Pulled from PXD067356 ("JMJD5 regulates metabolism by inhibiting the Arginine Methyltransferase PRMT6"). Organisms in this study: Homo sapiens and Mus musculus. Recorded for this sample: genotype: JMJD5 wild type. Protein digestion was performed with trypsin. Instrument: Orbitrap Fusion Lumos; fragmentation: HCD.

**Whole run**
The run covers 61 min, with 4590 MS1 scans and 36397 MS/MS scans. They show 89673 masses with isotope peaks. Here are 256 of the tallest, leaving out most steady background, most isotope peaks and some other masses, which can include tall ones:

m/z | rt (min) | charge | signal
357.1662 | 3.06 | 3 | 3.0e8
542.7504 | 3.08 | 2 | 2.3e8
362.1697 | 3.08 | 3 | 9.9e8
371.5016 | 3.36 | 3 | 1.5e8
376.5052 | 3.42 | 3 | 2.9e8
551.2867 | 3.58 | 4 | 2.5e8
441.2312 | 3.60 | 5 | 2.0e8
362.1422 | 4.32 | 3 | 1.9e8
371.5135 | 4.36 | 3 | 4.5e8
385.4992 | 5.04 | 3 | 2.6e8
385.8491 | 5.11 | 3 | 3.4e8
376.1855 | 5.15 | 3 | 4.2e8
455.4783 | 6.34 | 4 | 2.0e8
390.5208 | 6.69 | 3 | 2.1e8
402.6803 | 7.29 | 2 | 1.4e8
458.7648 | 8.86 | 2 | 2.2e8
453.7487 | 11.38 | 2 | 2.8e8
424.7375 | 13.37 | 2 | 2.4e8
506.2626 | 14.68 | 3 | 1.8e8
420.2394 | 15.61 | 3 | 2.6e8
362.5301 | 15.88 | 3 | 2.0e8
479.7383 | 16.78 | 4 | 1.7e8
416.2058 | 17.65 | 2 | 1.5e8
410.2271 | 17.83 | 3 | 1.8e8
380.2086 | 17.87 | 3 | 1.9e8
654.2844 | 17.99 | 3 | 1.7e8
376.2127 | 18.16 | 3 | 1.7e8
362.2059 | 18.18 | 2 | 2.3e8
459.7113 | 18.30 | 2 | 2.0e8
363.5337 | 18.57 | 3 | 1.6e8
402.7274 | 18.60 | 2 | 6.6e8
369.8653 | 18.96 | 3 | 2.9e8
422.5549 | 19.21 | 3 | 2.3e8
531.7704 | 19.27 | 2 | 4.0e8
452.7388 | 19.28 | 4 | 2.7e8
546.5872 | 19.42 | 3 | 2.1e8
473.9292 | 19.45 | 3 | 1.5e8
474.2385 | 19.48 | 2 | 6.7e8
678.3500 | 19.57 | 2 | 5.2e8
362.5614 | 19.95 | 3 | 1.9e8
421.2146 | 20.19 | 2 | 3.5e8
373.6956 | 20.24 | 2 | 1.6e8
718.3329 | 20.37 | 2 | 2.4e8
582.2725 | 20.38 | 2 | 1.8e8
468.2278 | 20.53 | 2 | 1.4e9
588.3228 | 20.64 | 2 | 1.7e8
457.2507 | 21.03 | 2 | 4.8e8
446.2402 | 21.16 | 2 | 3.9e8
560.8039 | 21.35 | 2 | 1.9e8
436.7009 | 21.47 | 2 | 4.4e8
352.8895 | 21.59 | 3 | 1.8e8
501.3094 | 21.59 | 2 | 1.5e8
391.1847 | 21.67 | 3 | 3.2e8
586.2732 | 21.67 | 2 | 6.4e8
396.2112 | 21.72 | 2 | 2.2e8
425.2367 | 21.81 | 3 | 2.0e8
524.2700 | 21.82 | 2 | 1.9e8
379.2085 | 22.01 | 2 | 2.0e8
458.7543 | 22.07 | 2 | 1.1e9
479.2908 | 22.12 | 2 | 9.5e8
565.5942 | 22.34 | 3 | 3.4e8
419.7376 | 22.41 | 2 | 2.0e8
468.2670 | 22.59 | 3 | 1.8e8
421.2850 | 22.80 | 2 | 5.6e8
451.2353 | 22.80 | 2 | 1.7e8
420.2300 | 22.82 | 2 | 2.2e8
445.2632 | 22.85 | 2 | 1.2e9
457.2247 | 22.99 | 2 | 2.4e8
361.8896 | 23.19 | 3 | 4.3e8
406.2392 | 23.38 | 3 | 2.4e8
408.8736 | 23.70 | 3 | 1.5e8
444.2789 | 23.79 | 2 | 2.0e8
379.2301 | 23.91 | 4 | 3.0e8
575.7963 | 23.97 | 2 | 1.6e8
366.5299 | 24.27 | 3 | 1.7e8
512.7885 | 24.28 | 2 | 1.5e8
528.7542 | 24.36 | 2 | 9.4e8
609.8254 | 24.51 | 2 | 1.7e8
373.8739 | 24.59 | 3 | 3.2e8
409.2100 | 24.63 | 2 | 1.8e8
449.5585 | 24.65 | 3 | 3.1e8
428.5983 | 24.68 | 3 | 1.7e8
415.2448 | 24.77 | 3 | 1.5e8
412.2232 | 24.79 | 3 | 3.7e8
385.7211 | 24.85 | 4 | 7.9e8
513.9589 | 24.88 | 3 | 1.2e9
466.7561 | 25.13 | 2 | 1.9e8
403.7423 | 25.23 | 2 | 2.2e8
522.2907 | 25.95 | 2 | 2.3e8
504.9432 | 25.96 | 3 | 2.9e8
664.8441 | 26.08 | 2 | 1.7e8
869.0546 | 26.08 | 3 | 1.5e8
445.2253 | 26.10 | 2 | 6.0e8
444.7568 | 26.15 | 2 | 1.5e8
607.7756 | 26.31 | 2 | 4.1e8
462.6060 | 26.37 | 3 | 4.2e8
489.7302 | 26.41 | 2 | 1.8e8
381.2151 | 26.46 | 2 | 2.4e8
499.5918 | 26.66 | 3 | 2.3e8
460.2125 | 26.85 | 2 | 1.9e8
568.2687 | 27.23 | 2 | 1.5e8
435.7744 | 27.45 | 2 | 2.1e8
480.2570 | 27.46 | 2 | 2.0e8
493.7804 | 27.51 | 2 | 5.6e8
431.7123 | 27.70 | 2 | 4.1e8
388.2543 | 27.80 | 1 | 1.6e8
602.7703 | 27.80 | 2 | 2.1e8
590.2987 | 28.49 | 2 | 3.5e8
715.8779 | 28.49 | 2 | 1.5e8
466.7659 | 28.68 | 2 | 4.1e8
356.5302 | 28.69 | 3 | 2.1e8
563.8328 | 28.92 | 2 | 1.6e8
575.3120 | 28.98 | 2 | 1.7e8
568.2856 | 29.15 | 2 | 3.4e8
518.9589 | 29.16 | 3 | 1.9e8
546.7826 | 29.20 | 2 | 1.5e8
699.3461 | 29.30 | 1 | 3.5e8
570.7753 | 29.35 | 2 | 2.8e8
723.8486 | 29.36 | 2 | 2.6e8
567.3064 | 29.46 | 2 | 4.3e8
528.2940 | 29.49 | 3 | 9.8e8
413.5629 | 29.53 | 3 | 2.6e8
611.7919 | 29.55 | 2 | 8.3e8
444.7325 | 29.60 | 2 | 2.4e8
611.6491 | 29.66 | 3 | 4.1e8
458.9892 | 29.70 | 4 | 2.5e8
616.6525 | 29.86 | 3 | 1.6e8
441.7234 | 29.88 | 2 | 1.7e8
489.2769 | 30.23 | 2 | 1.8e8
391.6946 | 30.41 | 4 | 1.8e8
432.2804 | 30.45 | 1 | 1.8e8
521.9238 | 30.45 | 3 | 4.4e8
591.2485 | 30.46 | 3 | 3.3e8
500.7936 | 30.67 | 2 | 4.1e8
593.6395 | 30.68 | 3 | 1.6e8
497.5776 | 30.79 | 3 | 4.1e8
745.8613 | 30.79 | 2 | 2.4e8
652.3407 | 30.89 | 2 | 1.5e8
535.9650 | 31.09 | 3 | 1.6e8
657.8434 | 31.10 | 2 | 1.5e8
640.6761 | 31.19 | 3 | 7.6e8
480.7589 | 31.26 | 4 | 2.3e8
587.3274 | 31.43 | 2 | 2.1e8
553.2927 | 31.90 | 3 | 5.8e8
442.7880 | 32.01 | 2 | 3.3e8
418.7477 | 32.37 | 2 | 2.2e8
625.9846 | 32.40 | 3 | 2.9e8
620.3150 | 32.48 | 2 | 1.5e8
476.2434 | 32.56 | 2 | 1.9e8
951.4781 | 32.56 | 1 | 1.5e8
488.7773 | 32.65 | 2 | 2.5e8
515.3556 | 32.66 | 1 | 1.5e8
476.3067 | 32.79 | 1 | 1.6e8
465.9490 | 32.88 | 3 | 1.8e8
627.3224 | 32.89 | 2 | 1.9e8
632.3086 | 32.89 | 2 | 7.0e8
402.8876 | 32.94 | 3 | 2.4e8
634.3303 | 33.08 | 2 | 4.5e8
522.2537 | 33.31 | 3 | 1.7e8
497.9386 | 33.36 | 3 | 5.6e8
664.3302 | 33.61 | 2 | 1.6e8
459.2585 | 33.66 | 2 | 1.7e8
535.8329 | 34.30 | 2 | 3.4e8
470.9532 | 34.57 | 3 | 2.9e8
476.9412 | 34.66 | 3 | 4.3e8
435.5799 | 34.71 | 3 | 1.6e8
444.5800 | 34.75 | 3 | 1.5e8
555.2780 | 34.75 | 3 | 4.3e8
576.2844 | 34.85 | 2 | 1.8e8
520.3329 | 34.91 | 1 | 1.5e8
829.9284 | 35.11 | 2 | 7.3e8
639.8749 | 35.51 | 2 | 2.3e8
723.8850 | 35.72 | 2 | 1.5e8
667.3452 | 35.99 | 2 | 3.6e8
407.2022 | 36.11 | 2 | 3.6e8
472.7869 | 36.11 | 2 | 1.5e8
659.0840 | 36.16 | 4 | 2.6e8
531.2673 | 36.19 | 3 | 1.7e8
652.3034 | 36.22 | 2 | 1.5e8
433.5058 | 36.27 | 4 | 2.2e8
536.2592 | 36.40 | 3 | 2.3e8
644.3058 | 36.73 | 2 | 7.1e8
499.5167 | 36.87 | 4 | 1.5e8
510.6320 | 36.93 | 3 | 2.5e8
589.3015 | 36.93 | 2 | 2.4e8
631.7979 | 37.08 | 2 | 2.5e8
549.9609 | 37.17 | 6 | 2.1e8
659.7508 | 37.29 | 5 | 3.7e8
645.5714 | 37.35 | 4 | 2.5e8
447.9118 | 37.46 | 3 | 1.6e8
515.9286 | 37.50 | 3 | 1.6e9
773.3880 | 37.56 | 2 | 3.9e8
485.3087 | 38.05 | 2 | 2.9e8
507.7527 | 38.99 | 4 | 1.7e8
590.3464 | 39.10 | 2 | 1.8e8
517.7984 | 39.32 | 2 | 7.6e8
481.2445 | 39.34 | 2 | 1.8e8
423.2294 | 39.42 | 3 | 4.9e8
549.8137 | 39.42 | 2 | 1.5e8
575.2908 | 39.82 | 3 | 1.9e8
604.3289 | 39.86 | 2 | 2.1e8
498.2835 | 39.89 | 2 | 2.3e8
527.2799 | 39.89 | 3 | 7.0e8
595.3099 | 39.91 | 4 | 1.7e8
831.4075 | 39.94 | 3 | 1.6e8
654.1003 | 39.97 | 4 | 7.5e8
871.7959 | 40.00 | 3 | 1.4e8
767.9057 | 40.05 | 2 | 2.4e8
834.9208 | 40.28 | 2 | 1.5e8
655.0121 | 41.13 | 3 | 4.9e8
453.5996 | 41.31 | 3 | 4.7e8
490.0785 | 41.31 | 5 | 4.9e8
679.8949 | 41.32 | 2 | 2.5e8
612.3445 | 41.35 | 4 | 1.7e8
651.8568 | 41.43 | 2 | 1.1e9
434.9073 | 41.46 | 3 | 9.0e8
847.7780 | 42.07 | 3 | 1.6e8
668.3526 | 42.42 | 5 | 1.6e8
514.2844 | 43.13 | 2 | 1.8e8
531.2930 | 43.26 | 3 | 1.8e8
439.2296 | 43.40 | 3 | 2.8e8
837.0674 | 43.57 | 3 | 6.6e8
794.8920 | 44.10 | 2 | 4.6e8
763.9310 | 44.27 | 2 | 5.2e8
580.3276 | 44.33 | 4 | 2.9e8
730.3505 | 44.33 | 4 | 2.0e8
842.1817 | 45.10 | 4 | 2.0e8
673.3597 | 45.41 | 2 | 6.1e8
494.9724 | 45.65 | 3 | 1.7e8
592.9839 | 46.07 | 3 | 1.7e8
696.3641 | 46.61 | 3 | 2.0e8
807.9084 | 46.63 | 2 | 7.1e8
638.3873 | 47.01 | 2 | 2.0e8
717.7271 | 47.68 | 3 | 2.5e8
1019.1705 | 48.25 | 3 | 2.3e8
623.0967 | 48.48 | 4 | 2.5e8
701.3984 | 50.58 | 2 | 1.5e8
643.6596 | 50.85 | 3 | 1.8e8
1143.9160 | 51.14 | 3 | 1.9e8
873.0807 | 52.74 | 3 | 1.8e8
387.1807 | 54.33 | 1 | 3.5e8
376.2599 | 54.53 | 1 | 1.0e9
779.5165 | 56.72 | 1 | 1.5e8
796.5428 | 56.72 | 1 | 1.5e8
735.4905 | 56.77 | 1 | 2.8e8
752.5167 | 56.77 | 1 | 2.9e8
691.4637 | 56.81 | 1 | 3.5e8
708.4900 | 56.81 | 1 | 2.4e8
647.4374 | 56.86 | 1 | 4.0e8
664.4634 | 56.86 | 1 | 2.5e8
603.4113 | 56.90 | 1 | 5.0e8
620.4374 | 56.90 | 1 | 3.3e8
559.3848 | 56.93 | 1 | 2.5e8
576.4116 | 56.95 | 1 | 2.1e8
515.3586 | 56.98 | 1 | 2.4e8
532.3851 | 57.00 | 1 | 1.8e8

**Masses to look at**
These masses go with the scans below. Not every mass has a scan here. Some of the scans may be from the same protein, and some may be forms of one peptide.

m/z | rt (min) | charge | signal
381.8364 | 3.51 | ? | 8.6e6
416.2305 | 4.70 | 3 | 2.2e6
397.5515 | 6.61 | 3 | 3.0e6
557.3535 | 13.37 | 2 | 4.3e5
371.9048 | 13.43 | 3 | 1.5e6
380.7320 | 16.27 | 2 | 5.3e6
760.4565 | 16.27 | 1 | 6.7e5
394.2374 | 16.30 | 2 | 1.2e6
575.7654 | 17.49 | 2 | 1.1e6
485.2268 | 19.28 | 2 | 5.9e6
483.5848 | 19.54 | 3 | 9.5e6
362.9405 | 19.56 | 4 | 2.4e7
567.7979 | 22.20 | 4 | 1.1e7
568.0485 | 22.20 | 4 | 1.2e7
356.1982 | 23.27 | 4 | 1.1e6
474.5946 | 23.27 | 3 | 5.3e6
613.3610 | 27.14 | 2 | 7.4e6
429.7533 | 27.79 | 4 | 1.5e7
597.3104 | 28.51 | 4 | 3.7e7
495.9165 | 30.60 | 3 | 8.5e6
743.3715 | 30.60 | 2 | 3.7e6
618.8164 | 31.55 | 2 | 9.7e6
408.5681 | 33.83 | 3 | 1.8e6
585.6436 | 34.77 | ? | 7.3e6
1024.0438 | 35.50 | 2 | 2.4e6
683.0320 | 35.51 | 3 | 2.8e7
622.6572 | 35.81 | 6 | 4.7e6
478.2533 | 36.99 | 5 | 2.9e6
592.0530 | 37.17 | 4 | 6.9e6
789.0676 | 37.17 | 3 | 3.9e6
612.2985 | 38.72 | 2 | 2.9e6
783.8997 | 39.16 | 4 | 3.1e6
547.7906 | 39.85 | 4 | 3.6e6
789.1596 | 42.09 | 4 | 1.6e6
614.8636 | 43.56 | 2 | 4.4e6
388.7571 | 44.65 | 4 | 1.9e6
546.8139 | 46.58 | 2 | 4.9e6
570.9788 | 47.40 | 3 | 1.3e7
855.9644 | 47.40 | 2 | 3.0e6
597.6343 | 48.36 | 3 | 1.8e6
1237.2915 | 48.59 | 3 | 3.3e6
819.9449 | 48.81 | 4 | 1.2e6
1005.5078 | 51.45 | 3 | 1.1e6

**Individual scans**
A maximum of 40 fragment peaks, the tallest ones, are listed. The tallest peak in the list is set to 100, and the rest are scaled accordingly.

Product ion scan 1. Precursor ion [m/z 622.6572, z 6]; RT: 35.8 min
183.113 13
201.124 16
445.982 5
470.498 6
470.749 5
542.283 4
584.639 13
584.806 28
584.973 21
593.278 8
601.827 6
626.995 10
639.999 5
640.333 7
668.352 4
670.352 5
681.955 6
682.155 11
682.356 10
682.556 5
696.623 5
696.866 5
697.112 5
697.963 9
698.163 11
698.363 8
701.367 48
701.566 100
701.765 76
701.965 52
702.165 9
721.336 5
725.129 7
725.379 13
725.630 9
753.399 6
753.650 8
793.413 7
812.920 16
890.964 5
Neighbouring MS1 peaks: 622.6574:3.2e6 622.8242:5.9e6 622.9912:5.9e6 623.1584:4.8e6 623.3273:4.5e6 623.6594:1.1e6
Likeliest peptide: EVPSLERNEGRIAQPHHGVPYFRNILQSETEK 0.60
Peak assignments: a2 = 201.12, y13+++ = 542.28, y30^6 = 584.64, y30^6 M+1 = 584.81, y30^6 M+2 = 584.97, y5 = 593.28, y16+++ = 640.00, y16+++ M+1 = 640.33, b12-NH3++ = 682.36, y6 = 721.34, b7-H2O = 793.41, y13++ = 812.92, y15++ = 890.96

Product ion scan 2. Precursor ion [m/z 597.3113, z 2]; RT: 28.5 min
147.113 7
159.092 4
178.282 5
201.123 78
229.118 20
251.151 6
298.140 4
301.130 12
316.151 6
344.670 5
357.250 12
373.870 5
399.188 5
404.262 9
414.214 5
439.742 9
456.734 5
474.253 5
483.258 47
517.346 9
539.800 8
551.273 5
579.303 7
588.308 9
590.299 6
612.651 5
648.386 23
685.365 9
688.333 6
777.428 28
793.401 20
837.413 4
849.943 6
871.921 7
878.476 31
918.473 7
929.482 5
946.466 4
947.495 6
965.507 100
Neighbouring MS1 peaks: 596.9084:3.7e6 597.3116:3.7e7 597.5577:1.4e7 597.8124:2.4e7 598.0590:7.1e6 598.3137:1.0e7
Likeliest peptide: DISTEMIRTK 0.99
Peak assignments: y1 = 147.11, a2 = 201.12, b2 = 229.12, b3-H2O = 298.14, b3 = 316.15, b4-H2O = 399.19, y3 = 404.26, y7++ = 439.74, y8-H2O++ = 474.25, y8++ = 483.26, y4 = 517.35, y9++ = 539.80, precursor-H2O++ = 588.31, y5 = 648.39, y6 = 777.43, y7 = 878.48, a8 = 918.47, b8 = 946.47, y8-H2O = 947.50, y8 = 965.51
Probable co-eluting peptide: YHIHHISEPTRQENWTPLK, 4+, precursor 597.31. Ions: b2 = 301.13, y3 = 357.25, b3 = 414.21, b4 = 551.27, b5 = 688.33

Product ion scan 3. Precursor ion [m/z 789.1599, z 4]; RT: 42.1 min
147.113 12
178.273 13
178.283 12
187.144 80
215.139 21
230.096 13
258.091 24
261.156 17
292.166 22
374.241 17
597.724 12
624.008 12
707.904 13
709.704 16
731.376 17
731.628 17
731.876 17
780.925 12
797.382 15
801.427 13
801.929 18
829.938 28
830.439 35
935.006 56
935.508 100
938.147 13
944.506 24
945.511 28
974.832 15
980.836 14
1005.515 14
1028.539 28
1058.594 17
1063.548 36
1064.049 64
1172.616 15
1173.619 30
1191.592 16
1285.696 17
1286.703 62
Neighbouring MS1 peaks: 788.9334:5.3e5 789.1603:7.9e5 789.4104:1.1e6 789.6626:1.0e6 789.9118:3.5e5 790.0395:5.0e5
Likeliest peptide: TIQQDSNKLPC[Carbamidomethyl]PLGPLTVWHEEHVLNK 0.90
Peak assignments: y1 = 147.11, a2 = 187.14, b2 = 215.14, y2 = 261.16, y3 = 374.24, y13++ = 801.43, y13++ M+1 = 801.93, y14++ = 829.94, y14++ M+1 = 830.44, y16++ = 935.01, y16++ M+1 = 935.51, y8 = 1005.52, b9 = 1028.54, y18++ = 1063.55, y18++ M+1 = 1064.05, y9 = 1191.59

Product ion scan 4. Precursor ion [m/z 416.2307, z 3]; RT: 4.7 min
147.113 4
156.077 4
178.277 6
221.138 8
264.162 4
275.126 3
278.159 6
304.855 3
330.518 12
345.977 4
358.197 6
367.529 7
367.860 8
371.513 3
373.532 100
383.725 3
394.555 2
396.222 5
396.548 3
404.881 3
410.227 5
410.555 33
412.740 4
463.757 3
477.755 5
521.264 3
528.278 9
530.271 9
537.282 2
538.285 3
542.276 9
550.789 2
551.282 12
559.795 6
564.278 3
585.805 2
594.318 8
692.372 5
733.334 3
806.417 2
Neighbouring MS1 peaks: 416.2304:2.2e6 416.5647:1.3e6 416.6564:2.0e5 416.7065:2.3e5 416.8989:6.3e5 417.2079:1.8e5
Likeliest peptide: RQRNPRYEK 0.90
Peak assignments: y1 = 147.11, b3++ = 221.14, b4++ = 278.16, b6-NH3++ = 396.22, precursor-H2O+++ = 410.23, precursor-NH3+++ = 410.56, b7-NH3++ = 477.76, y8-NH3++ = 537.28, b4-NH3 = 538.29, b8-NH3++ = 542.28, b8++ = 550.79, y5 = 692.37, y6 = 806.42

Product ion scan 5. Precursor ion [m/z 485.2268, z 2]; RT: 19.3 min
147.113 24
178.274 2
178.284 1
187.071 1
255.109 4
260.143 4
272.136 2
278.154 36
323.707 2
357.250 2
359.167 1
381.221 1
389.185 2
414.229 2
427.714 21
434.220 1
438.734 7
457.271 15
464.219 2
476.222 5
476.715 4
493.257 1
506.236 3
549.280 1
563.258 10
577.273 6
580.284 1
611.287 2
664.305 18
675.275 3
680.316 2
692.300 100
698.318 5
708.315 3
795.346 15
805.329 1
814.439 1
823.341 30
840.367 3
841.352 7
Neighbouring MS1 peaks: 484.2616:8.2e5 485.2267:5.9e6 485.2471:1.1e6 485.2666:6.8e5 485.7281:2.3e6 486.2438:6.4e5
Likeliest peptide: DRSFGEMK 0.99
Peak assignments: y1 = 147.11, internal GE = 187.07, b2-NH3 = 255.11, y2-H2O = 260.14, b2 = 272.14, y2 = 278.15, b3 = 359.17, y3-H2O = 389.19, y7++ = 427.71, y4 = 464.22, precursor-H2O++ = 476.22, precursor-NH3++ = 476.72, b4 = 506.24, b5 = 563.26, y5 = 611.29, a6 = 664.31, b6-NH3 = 675.28, b6 = 692.30, y6 = 698.32, a7 = 795.35, b7-H2O = 805.33, b7 = 823.34

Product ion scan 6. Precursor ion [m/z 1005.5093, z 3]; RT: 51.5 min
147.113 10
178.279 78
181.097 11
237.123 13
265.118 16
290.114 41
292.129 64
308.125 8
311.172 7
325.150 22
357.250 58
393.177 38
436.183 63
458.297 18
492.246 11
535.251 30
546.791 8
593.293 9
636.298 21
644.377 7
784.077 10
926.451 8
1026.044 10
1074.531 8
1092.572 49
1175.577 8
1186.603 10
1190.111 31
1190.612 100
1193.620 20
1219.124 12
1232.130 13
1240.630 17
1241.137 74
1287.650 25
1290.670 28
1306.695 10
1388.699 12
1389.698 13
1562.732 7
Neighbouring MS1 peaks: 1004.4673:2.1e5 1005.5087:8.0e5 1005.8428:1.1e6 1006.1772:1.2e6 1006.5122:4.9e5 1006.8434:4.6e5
Likeliest peptide: [Carbamyl]-TYQVTPMTPRSANAFLTPSYTWTPLK 0.40
Peak assignments: y1 = 147.11, internal YT-CO = 237.12, internal YT = 265.12, b2-H2O = 290.11, internal YQ = 292.13, b2 = 308.13, y3 = 357.25, b3 = 436.18, y4 = 458.30, internal YQVT = 492.25, b4 = 535.25, y9++ = 546.79, b5 = 636.30, y5 = 644.38, y9 = 1092.57, y21++ = 1190.11, y10 = 1193.62, y22-NH3++ = 1232.13, y22++ = 1240.63, y11 = 1306.70

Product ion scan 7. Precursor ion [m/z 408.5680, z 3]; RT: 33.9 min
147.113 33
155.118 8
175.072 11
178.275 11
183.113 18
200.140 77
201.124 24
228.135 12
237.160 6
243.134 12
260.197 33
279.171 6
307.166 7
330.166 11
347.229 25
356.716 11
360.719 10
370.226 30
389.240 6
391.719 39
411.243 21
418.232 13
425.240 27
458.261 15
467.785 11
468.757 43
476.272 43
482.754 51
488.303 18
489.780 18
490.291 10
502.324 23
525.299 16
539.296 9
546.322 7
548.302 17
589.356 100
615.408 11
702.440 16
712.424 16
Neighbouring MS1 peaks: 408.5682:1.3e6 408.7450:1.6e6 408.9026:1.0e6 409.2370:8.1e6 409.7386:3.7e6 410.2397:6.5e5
Likeliest peptide: DIRFFREIK 0.90
Peak assignments: y1 = 147.11, a2 = 201.12, y2 = 260.20, y8+++ = 370.23, y3 = 389.24, b6++ = 418.23, b7++ = 482.75, y7-NH3++ = 489.78, b8++ = 539.30, y8-NH3++ = 546.32

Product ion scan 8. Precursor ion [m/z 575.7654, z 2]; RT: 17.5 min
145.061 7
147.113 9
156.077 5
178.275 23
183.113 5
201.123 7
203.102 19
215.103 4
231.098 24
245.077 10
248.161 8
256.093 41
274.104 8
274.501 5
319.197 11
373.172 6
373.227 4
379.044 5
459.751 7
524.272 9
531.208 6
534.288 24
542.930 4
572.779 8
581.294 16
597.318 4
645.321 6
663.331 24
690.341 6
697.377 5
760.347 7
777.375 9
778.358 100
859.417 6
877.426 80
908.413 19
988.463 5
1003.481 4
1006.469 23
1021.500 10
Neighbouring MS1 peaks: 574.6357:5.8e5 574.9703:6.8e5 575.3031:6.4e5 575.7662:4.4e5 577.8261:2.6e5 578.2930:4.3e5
Likeliest peptide: [Carbamyl]-TEVDESQATK 0.85
Peak assignments: b1 = 145.06, y1 = 147.11, internal VD = 215.10, internal DE = 245.08, y2 = 248.16, b2-H2O = 256.09, b2 = 274.10, y3 = 319.20, b3 = 373.17, y5 = 534.29, y6-H2O = 645.32, y6 = 663.33, y7-H2O = 760.35, y7 = 778.36, y8-H2O = 859.42, y8 = 877.43, y9-H2O = 988.46, y9 = 1006.47

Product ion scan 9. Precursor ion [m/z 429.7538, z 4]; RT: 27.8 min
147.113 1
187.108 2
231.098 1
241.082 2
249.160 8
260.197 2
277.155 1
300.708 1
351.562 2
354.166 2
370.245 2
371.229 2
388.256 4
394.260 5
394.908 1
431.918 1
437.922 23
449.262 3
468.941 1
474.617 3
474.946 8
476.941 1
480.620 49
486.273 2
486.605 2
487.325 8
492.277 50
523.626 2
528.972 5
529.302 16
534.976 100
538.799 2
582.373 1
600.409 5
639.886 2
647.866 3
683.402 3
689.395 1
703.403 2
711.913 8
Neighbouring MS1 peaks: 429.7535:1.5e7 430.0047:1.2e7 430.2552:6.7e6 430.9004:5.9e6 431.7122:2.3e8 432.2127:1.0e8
Likeliest peptide: IYGSDRILLRPREK 0.25
Peak assignments: y1 = 147.11, a2 = 249.16, b2 = 277.16, y9+++ = 394.26, y12+++ = 480.62, y13+++ = 534.98, y9-NH3++ = 582.37, y10-NH3++ = 639.89, y11-NH3++ = 683.40

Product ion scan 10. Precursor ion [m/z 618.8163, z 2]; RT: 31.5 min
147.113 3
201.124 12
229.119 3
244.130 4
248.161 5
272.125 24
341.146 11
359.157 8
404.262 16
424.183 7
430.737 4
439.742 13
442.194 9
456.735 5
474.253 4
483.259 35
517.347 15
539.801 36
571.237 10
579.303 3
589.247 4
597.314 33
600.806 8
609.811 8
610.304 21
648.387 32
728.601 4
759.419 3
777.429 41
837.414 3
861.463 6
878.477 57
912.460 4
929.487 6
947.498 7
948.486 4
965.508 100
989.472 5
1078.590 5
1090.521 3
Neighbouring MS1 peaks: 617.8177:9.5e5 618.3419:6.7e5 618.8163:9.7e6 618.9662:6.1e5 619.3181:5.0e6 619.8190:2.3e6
Relative to scan 2, the neutral mass is about 43.01 Da heavier. Recurring here: scan 2's y4, y5, y6, y7, y7++, y8, y8++ and y9++. Moved by the same mass: scan 2's b2 to 272.13, b3 to 359.16, b8 to 989.47.
Likeliest peptide: [Carbamyl]-DISTEMIRTK 0.85
Peak assignments: y1 = 147.11, internal IS = 201.12, a2 = 244.13, y2 = 248.16, b2 = 272.13, b3-H2O = 341.15, b3 = 359.16, y3 = 404.26, y7-H2O++ = 430.74, y7++ = 439.74, b4-H2O = 442.19, y8-H2O++ = 474.25, y8++ = 483.26, y4 = 517.35, y9++ = 539.80, b5-H2O = 571.24, b5 = 589.25, precursor-H2O++ = 609.81, precursor-NH3++ = 610.30, y5 = 648.39, y6-H2O = 759.42, y6 = 777.43, y7 = 878.48, y8-H2O = 947.50, y8-NH3 = 948.49, y8 = 965.51, b8 = 989.47, y9 = 1078.59, b9 = 1090.52

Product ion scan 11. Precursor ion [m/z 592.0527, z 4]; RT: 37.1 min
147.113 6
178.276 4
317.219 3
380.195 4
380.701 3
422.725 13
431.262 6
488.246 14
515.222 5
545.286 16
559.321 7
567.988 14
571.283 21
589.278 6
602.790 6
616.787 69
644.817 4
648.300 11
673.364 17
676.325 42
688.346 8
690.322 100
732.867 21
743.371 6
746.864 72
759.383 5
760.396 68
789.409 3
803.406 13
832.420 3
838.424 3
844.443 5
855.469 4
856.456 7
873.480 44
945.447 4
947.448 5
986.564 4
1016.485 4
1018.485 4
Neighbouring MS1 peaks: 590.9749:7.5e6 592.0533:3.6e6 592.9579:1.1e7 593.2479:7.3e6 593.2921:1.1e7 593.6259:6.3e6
Likeliest peptide: VGRYRPDMPC[Carbamidomethyl]FLLSNQNAVK 0.99
Peak assignments: y1 = 147.11, y3 = 317.22, y7++ = 380.70, b7++ = 422.73, y4 = 431.26, b8++ = 488.25, y5 = 559.32, b10++ = 616.79, y6 = 673.36, b11++ = 690.32, y7-NH3 = 743.37, b12++ = 746.86, y7 = 760.40, b13++ = 803.41, b7 = 844.44, y8-H2O = 855.47, y8-NH3 = 856.46, y8 = 873.48, y9 = 986.56, b17-NH3++ = 1016.49, y17-NH3++ = 1018.49

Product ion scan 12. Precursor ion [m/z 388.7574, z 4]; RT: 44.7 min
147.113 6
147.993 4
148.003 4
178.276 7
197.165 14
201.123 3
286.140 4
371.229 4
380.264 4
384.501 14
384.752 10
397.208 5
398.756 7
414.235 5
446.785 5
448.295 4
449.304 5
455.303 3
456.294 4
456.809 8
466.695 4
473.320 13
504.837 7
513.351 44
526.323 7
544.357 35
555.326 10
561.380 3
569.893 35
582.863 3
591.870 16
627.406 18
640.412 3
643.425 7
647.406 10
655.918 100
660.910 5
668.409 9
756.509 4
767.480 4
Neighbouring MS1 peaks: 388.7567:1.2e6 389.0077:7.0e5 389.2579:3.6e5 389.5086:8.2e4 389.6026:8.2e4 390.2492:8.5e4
Likeliest peptide: KIGDILRLVAGRIK 0.99
Peak assignments: y1 = 147.11, internal IGD = 286.14, y10+++ = 380.26, precursor-NH3++++ = 384.50, precursor-NH3++++ M+1 = 384.75, b4-NH3 = 397.21, b7++ = 398.76, b4 = 414.24, b8-NH3++ = 446.79, y8-NH3++ = 448.30, b8++ = 455.30, y4-NH3 = 456.29, y8++ = 456.81, y4 = 473.32, b9++ = 504.84, y9++ = 513.35, y5 = 544.36, y10-NH3++ = 561.38, y10++ = 569.89, y11++ = 627.41, y6 = 643.43, y12-NH3++ = 647.41, y12++ = 655.92, y7 = 756.51

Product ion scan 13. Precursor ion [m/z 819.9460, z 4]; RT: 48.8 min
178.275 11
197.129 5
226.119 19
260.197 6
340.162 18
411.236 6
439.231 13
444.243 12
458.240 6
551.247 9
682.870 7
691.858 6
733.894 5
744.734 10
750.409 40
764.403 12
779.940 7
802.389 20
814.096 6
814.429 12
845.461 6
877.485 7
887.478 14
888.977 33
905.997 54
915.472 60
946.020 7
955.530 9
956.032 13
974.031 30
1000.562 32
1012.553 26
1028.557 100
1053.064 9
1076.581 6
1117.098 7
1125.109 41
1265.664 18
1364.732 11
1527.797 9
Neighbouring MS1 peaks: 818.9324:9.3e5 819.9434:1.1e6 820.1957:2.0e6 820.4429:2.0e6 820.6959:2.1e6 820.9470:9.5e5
Likeliest peptide: ITRMGGEGLLPQNVGLLYVGGYERPFAQIK 0.90
Peak assignments: b2-H2O = 197.13, internal PQ = 226.12, y2 = 260.20, internal PQN = 340.16, internal PQNV = 439.23, b9++ = 458.24, y12++ = 682.87, b14++ = 733.89, y20+++ = 750.41, y13++ = 764.40, b8 = 802.39, y15++ = 877.49, a9 = 887.48, y16++ = 906.00, b9 = 915.47, y17++ = 955.53, y17++ M+1 = 956.03, a10 = 1000.56, y18++ = 1012.55, b10 = 1028.56, y19++ = 1076.58, y20++ = 1125.11, y11 = 1265.66, y12 = 1364.73, y13 = 1527.80

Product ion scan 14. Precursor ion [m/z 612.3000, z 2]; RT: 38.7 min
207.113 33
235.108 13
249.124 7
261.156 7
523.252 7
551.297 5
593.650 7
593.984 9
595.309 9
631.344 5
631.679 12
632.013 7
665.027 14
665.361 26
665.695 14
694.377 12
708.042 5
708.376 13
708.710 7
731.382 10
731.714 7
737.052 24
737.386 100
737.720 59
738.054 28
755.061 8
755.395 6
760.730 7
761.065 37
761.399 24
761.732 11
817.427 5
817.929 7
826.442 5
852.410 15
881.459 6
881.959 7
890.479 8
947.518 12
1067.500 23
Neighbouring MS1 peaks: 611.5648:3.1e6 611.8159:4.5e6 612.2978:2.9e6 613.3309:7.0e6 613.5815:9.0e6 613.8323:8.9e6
Likeliest peptide: [Carbamyl]-ISQSELFDNK 0.40
Peak assignments: y2 = 261.16, y4 = 523.25, y7 = 852.41, y9 = 1067.50

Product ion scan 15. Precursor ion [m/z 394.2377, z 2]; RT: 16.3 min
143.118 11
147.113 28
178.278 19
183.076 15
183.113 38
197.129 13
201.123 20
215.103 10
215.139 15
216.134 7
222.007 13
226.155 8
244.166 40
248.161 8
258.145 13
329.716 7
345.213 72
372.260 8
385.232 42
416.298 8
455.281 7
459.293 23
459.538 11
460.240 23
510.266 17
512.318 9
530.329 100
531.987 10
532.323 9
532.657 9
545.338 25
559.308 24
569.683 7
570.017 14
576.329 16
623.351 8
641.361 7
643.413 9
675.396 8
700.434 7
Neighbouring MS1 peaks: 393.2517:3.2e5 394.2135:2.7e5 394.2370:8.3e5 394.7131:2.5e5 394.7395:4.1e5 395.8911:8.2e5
Likeliest peptide: SGIASKPK 0.99
Peak assignments: y1 = 147.11, y2-H2O = 226.16, y2 = 244.17, b3 = 258.15, y3 = 372.26, precursor-H2O++ = 385.23, y4 = 459.29, y5-H2O = 512.32, y5 = 530.33, b7-H2O = 623.35, b7 = 641.36, y6 = 643.41, y7 = 700.43

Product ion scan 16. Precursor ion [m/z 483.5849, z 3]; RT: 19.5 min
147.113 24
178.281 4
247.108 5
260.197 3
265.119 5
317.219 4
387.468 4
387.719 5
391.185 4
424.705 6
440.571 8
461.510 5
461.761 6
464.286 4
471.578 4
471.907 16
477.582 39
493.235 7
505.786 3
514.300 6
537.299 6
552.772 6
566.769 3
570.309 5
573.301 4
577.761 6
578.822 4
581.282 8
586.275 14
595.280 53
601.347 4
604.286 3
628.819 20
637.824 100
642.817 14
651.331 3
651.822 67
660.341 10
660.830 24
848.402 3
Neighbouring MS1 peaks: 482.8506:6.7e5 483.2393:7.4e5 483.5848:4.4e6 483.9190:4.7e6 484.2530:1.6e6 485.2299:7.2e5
Likeliest peptide: EYERNRHFGLK 0.99
Peak assignments: y1 = 147.11, y2 = 260.20, a2 = 265.12, y3 = 317.22, b6++ = 424.71, y10+++ = 440.57, y4 = 464.29, precursor-H2O+++ = 477.58, b7++ = 493.24, y8-NH3++ = 505.79, y8++ = 514.30, b8++ = 566.77, y9-NH3++ = 570.31, y9++ = 578.82, b9-H2O++ = 586.28, b9++ = 595.28, y5 = 601.35, b10-H2O++ = 642.82, b10++ = 651.82, b6 = 848.40

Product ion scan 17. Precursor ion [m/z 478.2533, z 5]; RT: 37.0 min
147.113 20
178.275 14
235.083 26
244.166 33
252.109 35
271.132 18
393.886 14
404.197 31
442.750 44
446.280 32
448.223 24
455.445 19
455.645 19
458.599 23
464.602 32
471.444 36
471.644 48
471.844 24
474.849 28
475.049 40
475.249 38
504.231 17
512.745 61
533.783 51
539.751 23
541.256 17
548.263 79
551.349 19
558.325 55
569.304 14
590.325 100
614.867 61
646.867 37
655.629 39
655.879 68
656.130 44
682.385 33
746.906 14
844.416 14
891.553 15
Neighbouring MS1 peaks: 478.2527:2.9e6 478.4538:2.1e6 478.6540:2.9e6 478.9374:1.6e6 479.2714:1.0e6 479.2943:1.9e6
Likeliest peptide: NHGTRESLEALLQRAVAHC[Carbamidomethyl]PK 0.99
Peak assignments: y1 = 147.11, b2-NH3 = 235.08, y2 = 244.17, b2 = 252.11, y4++ = 271.13, y10+++ = 393.89, y3 = 404.20, b8++ = 448.22, y20^5 = 455.45, y20^5 M+1 = 455.65, precursor-NH3^5 = 474.85, precursor-NH3^5 M+1 = 475.05, precursor-NH3^5 M+2 = 475.25, b9-NH3++ = 504.23, b9++ = 512.75, y9++ = 533.78, b10-NH3++ = 539.75, y4 = 541.26, b10++ = 548.26, y10++ = 590.33, y11++ = 646.87, y12++ = 682.39, y13++ = 746.91

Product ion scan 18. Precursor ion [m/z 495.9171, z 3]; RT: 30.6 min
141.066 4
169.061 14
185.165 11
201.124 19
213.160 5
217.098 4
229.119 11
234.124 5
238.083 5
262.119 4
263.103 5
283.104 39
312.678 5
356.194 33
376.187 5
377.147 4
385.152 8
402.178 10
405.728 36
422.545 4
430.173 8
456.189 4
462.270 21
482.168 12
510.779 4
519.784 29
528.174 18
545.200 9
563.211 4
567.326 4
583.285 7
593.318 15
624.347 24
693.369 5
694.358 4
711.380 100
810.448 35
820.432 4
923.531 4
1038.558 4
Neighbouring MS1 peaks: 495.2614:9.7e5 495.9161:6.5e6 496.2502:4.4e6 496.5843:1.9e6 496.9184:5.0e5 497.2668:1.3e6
Likeliest peptide: EGNFDIVSGTRYK 0.99
Peak assignments: b2-H2O = 169.06, internal IV-CO = 185.17, internal DI-CO = 201.12, internal IV = 213.16, internal DI = 229.12, internal NF-CO = 234.12, internal NF = 262.12, internal FD = 263.10, b3-H2O = 283.10, y5++ = 312.68, y6++ = 356.19, internal FDI = 376.19, internal NFD = 377.15, y7++ = 405.73, b4-H2O = 430.17, y8++ = 462.27, y9-H2O++ = 510.78, y9++ = 519.78, b5-H2O = 545.20, b5 = 563.21, y4 = 567.33, y10++ = 593.32, y5 = 624.35, y6-H2O = 693.37, y6-NH3 = 694.36, y6 = 711.38, y7 = 810.45, y8 = 923.53, y9 = 1038.56

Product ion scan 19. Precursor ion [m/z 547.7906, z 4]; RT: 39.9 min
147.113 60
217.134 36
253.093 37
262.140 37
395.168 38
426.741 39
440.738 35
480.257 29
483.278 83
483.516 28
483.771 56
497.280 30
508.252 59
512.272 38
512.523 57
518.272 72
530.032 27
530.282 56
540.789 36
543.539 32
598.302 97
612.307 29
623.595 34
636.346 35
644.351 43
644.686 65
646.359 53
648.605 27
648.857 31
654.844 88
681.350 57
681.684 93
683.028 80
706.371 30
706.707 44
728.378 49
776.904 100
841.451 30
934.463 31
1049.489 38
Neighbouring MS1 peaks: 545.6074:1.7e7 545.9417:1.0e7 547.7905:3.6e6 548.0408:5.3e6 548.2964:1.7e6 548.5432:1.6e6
Likeliest peptide: AADHLKPFLDDSTLRFVDK 0.99
Peak assignments: y1 = 147.11, internal DH = 253.09, y2 = 262.14, b4 = 395.17, b8++ = 440.74, a5 = 480.26, y8++ = 483.28, y16++++ = 483.52, y16++++ M+1 = 483.77, b9++ = 497.28, b5 = 508.25, y17++++ = 512.27, y17++++ M+1 = 512.52, y13+++ = 518.27, y18++++ = 530.03, y18++++ M+1 = 530.28, y9++ = 540.79, precursor-NH3++++ = 543.54, y10++ = 598.30, b11++ = 612.31, b6 = 636.35, y16+++ = 644.35, y16+++ M+1 = 644.69, y11++ = 654.84, b18+++ = 681.35, b18+++ M+1 = 681.68, y18+++ = 706.37, y18+++ M+1 = 706.71, y12++ = 728.38, y13++ = 776.90

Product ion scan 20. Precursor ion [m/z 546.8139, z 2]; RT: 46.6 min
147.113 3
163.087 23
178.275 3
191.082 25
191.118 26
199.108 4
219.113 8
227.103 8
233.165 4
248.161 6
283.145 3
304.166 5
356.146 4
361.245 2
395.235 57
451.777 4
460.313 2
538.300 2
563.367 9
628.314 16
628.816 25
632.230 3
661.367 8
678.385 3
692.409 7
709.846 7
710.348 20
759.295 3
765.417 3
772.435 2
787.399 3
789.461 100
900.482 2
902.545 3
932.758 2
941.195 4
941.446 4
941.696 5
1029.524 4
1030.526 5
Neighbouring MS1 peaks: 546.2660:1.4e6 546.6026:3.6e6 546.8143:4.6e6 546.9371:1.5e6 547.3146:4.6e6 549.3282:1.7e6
Likeliest peptide: [Carbamyl]-FIPEFIRK 0.85
Peak assignments: y1 = 147.11, a1 = 163.09, b1 = 191.08, internal PE-CO = 199.11, internal PE = 227.10, b2 = 304.17, y6++ = 395.24, y7++ = 451.78, precursor-NH3++ = 538.30, y4 = 563.37, y5 = 692.41, y6-NH3 = 772.44, y6 = 789.46, y7 = 902.55

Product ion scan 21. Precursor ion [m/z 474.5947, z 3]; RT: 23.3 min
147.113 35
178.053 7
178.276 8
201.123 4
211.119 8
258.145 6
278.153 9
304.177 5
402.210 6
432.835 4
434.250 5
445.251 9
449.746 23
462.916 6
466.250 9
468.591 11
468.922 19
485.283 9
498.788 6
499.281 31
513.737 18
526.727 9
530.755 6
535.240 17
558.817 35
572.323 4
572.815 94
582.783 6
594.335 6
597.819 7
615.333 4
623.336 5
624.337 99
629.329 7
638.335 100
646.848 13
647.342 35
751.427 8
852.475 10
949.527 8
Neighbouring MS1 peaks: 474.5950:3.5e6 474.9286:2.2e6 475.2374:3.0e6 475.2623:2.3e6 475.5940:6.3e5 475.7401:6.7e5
Likeliest peptide: ARSSAPTARVFMK 0.99
Peak assignments: y1 = 147.11, b2-NH3 = 211.12, y2 = 278.15, b4 = 402.21, b9++ = 449.75, precursor-H2O+++ = 468.59, precursor-NH3+++ = 468.92, b10++ = 499.28, b11++ = 572.82, y11++ = 597.82, b12-H2O++ = 629.33, b12++ = 638.34, y6 = 751.43, y7 = 852.48, y8 = 949.53

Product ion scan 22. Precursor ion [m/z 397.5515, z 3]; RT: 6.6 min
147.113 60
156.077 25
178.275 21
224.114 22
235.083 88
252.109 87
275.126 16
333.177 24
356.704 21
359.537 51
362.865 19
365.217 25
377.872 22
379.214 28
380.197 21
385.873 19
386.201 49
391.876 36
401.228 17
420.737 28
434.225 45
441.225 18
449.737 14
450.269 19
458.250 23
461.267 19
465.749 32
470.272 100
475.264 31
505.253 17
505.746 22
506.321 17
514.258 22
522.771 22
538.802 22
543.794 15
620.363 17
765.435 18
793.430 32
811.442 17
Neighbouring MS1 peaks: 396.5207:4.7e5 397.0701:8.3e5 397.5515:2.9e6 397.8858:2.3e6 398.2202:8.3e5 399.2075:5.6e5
Likeliest peptide: NHVRIHTGEK 0.90
Peak assignments: y1 = 147.11, a2 = 224.11, b2-NH3 = 235.08, b2 = 252.11, y3 = 333.18, y9+++ = 359.54, b6++ = 379.21, precursor-NH3+++ = 391.88, y7++ = 420.74, y4 = 434.23, b8-NH3++ = 449.74, b8++ = 458.25, y8-H2O++ = 461.27, y8++ = 470.27, internal HVRI = 506.32, b9-NH3++ = 514.26, b9++ = 522.77, y9++ = 538.80, b5 = 620.36

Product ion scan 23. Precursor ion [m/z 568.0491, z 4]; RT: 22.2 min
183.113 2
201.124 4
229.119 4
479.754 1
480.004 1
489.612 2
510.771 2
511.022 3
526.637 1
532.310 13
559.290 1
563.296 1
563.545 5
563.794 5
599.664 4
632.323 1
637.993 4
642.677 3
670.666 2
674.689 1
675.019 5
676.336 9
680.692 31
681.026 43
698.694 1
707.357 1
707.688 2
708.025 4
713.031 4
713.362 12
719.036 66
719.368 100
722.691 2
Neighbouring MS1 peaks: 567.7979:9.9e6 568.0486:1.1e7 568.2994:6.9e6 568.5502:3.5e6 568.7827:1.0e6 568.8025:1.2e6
Likeliest peptide: IDNESDVRAIRPGPRQTSEK selected as M+1 0.30
Peak assignments: a2 = 201.12, b2 = 229.12, y18++++ = 510.77, y18++++ M+1 = 511.02, y14+++ = 532.31, precursor-H2O++++ = 563.30, precursor-NH3++++ = 563.55, precursor-NH3++++ M+1 = 563.79, y16+++ = 599.66, y17+++ = 642.68, y18+++ = 680.69, y18+++ M+1 = 681.03, b19+++ = 708.03, y19+++ = 719.04, y19+++ M+1 = 719.37

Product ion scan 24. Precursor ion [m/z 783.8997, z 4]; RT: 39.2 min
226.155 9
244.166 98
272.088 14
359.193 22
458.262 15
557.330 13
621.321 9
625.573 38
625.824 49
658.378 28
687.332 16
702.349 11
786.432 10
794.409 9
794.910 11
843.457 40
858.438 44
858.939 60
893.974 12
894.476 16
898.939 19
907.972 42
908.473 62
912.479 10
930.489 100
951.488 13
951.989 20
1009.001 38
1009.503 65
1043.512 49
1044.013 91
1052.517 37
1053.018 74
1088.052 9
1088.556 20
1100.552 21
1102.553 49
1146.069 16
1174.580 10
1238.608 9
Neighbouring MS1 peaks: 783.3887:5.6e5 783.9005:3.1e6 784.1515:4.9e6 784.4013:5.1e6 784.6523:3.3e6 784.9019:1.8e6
Likeliest peptide: IGQARNTLMDMRLSQVSDSVSGQTVVDPK 0.99
Peak assignments: y2-H2O = 226.16, y2 = 244.17, y3 = 359.19, y4 = 458.26, y5 = 557.33, y6 = 658.38, y7 = 786.43, b14++ = 794.41, b14++ M+1 = 794.91, y8 = 843.46, b15++ = 858.44, b15++ M+1 = 858.94, b16++ = 907.97, b16++ M+1 = 908.47, y9-H2O = 912.48, y9 = 930.49, b17++ = 951.49, b17++ M+1 = 951.99, b18++ = 1009.00, b18++ M+1 = 1009.50, b19-H2O++ = 1043.51, b19-NH3++ = 1044.01, b19++ = 1052.52, b19++ M+1 = 1053.02, b10 = 1100.55, y23-NH3++ = 1238.61

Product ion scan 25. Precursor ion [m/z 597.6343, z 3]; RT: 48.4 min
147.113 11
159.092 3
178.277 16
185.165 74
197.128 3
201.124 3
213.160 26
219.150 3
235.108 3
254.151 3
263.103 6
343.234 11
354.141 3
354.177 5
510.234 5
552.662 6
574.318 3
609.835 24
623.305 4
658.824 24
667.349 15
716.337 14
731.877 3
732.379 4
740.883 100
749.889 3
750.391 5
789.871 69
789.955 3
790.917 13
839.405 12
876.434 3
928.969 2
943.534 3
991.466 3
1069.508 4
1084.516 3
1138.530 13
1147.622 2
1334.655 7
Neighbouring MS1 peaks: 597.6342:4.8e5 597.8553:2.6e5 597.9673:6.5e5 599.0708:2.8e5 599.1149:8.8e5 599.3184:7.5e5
Likeliest peptide: IVFDAGFFRVES[Phospho]PVK 0.98
Peak assignments: y1 = 147.11, a2 = 185.17, internal PV = 197.13, b2 = 213.16, internal FD-CO = 235.11, internal FD = 263.10, y3 = 343.23, y4 = 510.23, y10-H3PO4++ = 574.32, y11-H3PO4++ = 609.84, y10++ = 623.31, y11++ = 658.82, y12-H3PO4++ = 667.35, y12++ = 716.34, b7-H2O = 732.38, y13-H3PO4++ = 740.88, y13++ = 789.87, y14++ = 839.41, y7-H2O = 876.43, y8-H3PO4 = 943.53, y10-H3PO4 = 1147.62

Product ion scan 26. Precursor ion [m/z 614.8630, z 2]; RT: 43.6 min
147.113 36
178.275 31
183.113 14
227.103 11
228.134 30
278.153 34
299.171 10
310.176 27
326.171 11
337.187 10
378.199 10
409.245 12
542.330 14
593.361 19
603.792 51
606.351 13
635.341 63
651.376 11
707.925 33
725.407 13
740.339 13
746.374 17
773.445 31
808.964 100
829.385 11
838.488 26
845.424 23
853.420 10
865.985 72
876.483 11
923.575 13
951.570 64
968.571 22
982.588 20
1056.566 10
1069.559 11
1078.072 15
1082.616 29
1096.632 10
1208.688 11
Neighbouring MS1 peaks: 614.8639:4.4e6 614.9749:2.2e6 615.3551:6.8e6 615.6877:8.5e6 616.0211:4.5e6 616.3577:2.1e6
Likeliest peptide: [Carbamyl]-LQVARNLIMK 0.35
Peak assignments: y1 = 147.11, y2 = 278.15, internal QVA = 299.17, precursor-NH3++ = 606.35, b6 = 725.41, b7 = 838.49, a8 = 923.58, b8 = 951.57, b9 = 1082.62

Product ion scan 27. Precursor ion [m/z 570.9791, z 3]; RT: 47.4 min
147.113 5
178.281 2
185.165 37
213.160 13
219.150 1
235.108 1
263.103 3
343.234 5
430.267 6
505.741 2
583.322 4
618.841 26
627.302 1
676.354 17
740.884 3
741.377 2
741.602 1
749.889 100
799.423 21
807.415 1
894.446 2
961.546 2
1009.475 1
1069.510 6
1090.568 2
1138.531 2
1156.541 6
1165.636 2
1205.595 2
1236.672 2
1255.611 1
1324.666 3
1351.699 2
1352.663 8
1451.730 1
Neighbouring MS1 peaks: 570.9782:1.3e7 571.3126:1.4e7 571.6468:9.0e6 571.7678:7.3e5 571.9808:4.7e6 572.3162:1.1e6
Compared with scan 25, this peptide measures about 79.97 Da lighter. Shared peaks include that scan's b2, y1 and y3. Moved by the same mass, divided by the ion's charge: that scan's y4 to 430.27, y10++ to 583.32, y11++ to 618.84, y12++ to 676.35, y13++ to 749.89.
Likeliest peptide: IVFDAGFFRVESPVK 0.99
Peak assignments: y1 = 147.11, a2 = 185.17, b2 = 213.16, internal FD-CO = 235.11, internal FD = 263.10, y3 = 343.23, y4 = 430.27, y10++ = 583.32, y11++ = 618.84, y12++ = 676.35, y13-H2O++ = 740.88, y13-NH3++ = 741.38, y13++ = 749.89, y14++ = 799.42, y8 = 961.55, y10 = 1165.64, y11 = 1236.67, y12 = 1351.70

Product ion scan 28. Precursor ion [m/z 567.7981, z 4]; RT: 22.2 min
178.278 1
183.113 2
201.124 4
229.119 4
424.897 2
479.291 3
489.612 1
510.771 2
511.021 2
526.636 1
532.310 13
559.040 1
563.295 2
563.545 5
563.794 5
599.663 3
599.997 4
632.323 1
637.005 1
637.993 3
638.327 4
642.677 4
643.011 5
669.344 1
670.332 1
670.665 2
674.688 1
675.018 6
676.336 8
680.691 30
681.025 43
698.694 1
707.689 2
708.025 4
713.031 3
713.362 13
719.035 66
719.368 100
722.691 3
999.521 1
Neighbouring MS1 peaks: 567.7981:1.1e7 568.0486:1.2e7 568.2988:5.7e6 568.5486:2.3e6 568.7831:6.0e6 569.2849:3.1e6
Likeliest peptide: IDNESDVRAIRPGPRQTSEK 0.60
Peak assignments: a2 = 201.12, b2 = 229.12, y18++++ = 510.77, y18++++ M+1 = 511.02, y14+++ = 532.31, precursor-H2O++++ = 563.30, precursor-NH3++++ = 563.55, precursor-NH3++++ M+1 = 563.79, y16+++ = 599.66, y16+++ M+1 = 600.00, y17+++ = 642.68, y17+++ M+1 = 643.01, y18+++ = 680.69, y18+++ M+1 = 681.03, b19+++ = 708.03, y19+++ = 719.04, y19+++ M+1 = 719.37, y9 = 999.52

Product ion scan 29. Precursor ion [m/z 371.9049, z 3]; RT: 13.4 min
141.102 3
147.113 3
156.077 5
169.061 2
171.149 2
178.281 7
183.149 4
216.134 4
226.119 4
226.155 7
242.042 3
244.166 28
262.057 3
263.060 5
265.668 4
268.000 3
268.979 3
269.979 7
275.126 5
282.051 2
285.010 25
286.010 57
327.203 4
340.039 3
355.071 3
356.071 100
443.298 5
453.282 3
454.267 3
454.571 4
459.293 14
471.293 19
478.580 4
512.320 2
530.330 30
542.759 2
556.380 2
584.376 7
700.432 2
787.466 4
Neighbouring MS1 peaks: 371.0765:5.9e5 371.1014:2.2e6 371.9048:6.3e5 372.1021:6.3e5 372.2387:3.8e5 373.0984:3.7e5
Against scan 15, this peptide measures about 326.23 Da heavier. The peaks in common include scan 15's y1, y2, y4, y5 and y7. Moved by the same mass: that scan's b3 to 584.38 (b6 here).
Likeliest peptide: KVVSGIASKPK 0.99
Peak assignments: y1 = 147.11, y2-H2O = 226.16, y2 = 244.17, y5++ = 265.67, a5 = 443.30, b5-H2O = 453.28, b5-NH3 = 454.27, y4 = 459.29, b5 = 471.29, y5-H2O = 512.32, y5 = 530.33, a6 = 556.38, b6 = 584.38, y7 = 700.43, y8 = 787.47

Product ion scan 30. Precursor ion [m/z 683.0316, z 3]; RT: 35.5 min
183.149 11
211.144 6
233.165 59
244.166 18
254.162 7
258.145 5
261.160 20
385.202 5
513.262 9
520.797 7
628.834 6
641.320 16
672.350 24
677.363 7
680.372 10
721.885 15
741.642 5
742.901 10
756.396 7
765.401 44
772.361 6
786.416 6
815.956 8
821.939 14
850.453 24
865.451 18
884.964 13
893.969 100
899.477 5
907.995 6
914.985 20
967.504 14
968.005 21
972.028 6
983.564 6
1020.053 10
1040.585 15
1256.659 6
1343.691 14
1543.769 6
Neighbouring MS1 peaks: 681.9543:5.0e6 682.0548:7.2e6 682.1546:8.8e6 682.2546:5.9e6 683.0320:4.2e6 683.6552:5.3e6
Likeliest peptide: LFSGLSVSSEGPSQRLGTPK 0.99
Peak assignments: a2 = 233.17, y2 = 244.17, internal SGL = 258.15, b2 = 261.16, y10++ = 520.80, y12++ = 628.83, y13++ = 672.35, precursor-NH3+++ = 677.36, y14++ = 721.89, y15-H2O++ = 756.40, y15++ = 765.40, y16++ = 821.94, y17++ = 850.45, y18-H2O++ = 884.96, y18++ = 893.97, y19++ = 967.50, y19++ M+1 = 968.01, y9 = 983.56, y10 = 1040.59, y12 = 1256.66, y13 = 1343.69

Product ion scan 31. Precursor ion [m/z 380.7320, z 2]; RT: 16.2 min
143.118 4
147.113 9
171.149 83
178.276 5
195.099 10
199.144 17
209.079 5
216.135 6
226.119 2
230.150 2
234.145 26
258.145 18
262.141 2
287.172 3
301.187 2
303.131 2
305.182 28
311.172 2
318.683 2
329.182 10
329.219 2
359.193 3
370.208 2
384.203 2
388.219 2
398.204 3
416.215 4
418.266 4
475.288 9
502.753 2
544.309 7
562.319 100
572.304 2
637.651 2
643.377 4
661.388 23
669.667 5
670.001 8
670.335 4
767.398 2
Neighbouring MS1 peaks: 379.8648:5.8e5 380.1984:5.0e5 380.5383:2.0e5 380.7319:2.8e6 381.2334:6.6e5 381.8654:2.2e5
Likeliest peptide: VVSGIASK 0.99
Peak assignments: y1 = 147.11, a2 = 171.15, b2 = 199.14, y2-H2O = 216.14, y2 = 234.15, internal SGI = 258.15, y3-H2O = 287.17, y3 = 305.18, internal SGIA = 329.18, y4 = 418.27, y5 = 475.29, y6-H2O = 544.31, y6 = 562.32, y7-H2O = 643.38, y7 = 661.39

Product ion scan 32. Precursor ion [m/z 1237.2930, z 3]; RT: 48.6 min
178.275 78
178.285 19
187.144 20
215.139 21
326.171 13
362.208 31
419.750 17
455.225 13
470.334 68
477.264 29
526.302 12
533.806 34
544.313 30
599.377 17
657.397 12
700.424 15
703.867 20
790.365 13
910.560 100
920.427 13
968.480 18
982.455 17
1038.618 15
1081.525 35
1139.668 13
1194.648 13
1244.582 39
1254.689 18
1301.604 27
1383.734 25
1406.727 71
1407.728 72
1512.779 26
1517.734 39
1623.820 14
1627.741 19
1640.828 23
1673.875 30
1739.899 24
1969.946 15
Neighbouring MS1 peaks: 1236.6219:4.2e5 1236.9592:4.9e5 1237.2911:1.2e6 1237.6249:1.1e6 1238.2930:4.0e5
Likeliest peptide: KYYPTAEEVYGPEVETIVQEEDTQPLTEPIIK selected as M+1 0.90
Peak assignments: y3++ = 187.14, internal TI = 215.14, internal PEV = 326.17, b3 = 455.23, y4 = 470.33, y5 = 599.38, y6 = 700.42, y8 = 910.56, b16-NH3++ = 920.43, b8 = 982.46, y9 = 1038.62, b9 = 1081.53, y10 = 1139.67, b10 = 1244.58, y11 = 1254.69, b11 = 1301.60, y12 = 1383.73, y13 = 1512.78, y14-NH3 = 1623.82, y14 = 1640.83, y15 = 1739.90, b17 = 1969.95

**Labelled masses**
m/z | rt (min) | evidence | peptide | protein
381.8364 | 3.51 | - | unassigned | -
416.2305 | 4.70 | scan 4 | RQRNPRYEK | PRPF6
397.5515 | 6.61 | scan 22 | NHVRIHTGEK | -
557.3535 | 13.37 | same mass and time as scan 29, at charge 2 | KVVSGIASKPK | DLGAP5
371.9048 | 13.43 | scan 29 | KVVSGIASKPK | DLGAP5
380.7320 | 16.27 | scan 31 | VVSGIASK | DLGAP5
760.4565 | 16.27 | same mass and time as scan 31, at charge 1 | VVSGIASK | DLGAP5
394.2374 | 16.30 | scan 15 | SGIASKPK | DLGAP5
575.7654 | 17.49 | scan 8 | [Carbamyl]-TEVDESQATK | DLGAP5
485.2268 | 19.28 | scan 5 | DRSFGEMK | PRPF3
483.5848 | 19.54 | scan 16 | EYERNRHFGLK | DLGAP5
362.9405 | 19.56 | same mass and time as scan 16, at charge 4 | EYERNRHFGLK | DLGAP5
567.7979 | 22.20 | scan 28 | IDNESDVRAIRPGPRQTSEK (uncertain) | DLGAP5, if the peptide is right
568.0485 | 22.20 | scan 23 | IDNESDVRAIRPGPRQTSEK selected as M+1 (only a guess) | DLGAP5, if the peptide is right
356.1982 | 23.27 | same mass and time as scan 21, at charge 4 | ARSSAPTARVFMK | PRPF6
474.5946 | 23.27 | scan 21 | ARSSAPTARVFMK | PRPF6
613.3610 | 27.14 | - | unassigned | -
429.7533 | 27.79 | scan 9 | IYGSDRILLRPREK (only a guess) | DPM1, if the peptide is right
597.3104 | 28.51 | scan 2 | DISTEMIRTK | DLGAP5
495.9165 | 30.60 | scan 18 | EGNFDIVSGTRYK | DPM1
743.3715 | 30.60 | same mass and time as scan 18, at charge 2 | EGNFDIVSGTRYK | DPM1
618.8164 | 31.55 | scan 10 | [Carbamyl]-DISTEMIRTK | DLGAP5
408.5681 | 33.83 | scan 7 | DIRFFREIK | WASHC4
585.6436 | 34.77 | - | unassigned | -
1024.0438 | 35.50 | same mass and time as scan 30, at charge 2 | LFSGLSVSSEGPSQRLGTPK | DLGAP5
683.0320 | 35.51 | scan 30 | LFSGLSVSSEGPSQRLGTPK | DLGAP5
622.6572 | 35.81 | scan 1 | EVPSLERNEGRIAQPHHGVPYFRNILQSETEK (uncertain) | DLGAP5, if the peptide is right
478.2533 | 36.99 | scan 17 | NHGTRESLEALLQRAVAHC[Carbamidomethyl]PK | PRPF6
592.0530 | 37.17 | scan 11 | VGRYRPDMPC[Carbamidomethyl]FLLSNQNAVK | DLGAP5
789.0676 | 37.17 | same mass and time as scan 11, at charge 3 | VGRYRPDMPC[Carbamidomethyl]FLLSNQNAVK | DLGAP5
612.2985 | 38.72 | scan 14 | [Carbamyl]-ISQSELFDNK (only a guess) | DLGAP5, if the peptide is right
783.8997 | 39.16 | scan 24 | IGQARNTLMDMRLSQVSDSVSGQTVVDPK | PRPF6
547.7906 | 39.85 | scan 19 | AADHLKPFLDDSTLRFVDK | PRPF3
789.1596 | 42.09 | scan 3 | TIQQDSNKLPC[Carbamidomethyl]PLGPLTVWHEEHVLNK | DLGAP5
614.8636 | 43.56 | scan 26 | [Carbamyl]-LQVARNLIMK (only a guess) | PRPF6, if the peptide is right
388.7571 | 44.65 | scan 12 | KIGDILRLVAGRIK | PRPF6
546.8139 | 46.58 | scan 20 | [Carbamyl]-FIPEFIRK | DPM1
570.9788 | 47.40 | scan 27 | IVFDAGFFRVESPVK | DLGAP5
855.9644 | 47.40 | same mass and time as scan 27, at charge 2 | IVFDAGFFRVESPVK | DLGAP5
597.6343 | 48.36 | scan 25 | IVFDAGFFRVES[Phospho]PVK | DLGAP5
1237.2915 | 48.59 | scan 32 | KYYPTAEEVYGPEVETIVQEEDTQPLTEPIIK selected as M+1 | -
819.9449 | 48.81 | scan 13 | ITRMGGEGLLPQNVGLLYVGGYERPFAQIK | RNGTT
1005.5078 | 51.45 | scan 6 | [Carbamyl]-TYQVTPMTPRSANAFLTPSYTWTPLK (only a guess) | DLGAP5, if the peptide is right

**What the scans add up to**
- Scans 2, 3, 8, 10, 11, 15, 16, 25, 27, 29, 30 and 31: 10 peptides of Disks large-associated protein 5 (DLGAP5, Q15398). These scans cover residues 13-22, 38-48, 120-139, 348-357, 371-397, 553-563 and 607-641 of its 846 residues. Scans 1, 6, 14, 23 and 28 may belong here too.
- Scans 4, 12, 17, 21 and 24: 5 peptides of Pre-mRNA-processing factor 6 (PRPF6, O94906). These scans cover residues 170-178, 243-271, 586-606, 668-680 and 925-938 of its 941 residues. Scan 26 may belong here too.
- Scans 5 and 19: 2 peptides of U4/U6 small nuclear ribonucleoprotein Prp3 (PRPF3, O43395). These scans cover residues 47-65 and 640-647 of its 683 residues.
- Scans 18 and 20: 2 peptides of Dolichol-phosphate mannosyltransferase subunit 1 (DPM1, O60762). These scans cover residues 127-134 and 137-149 of its 260 residues. Scan 9 may belong here too.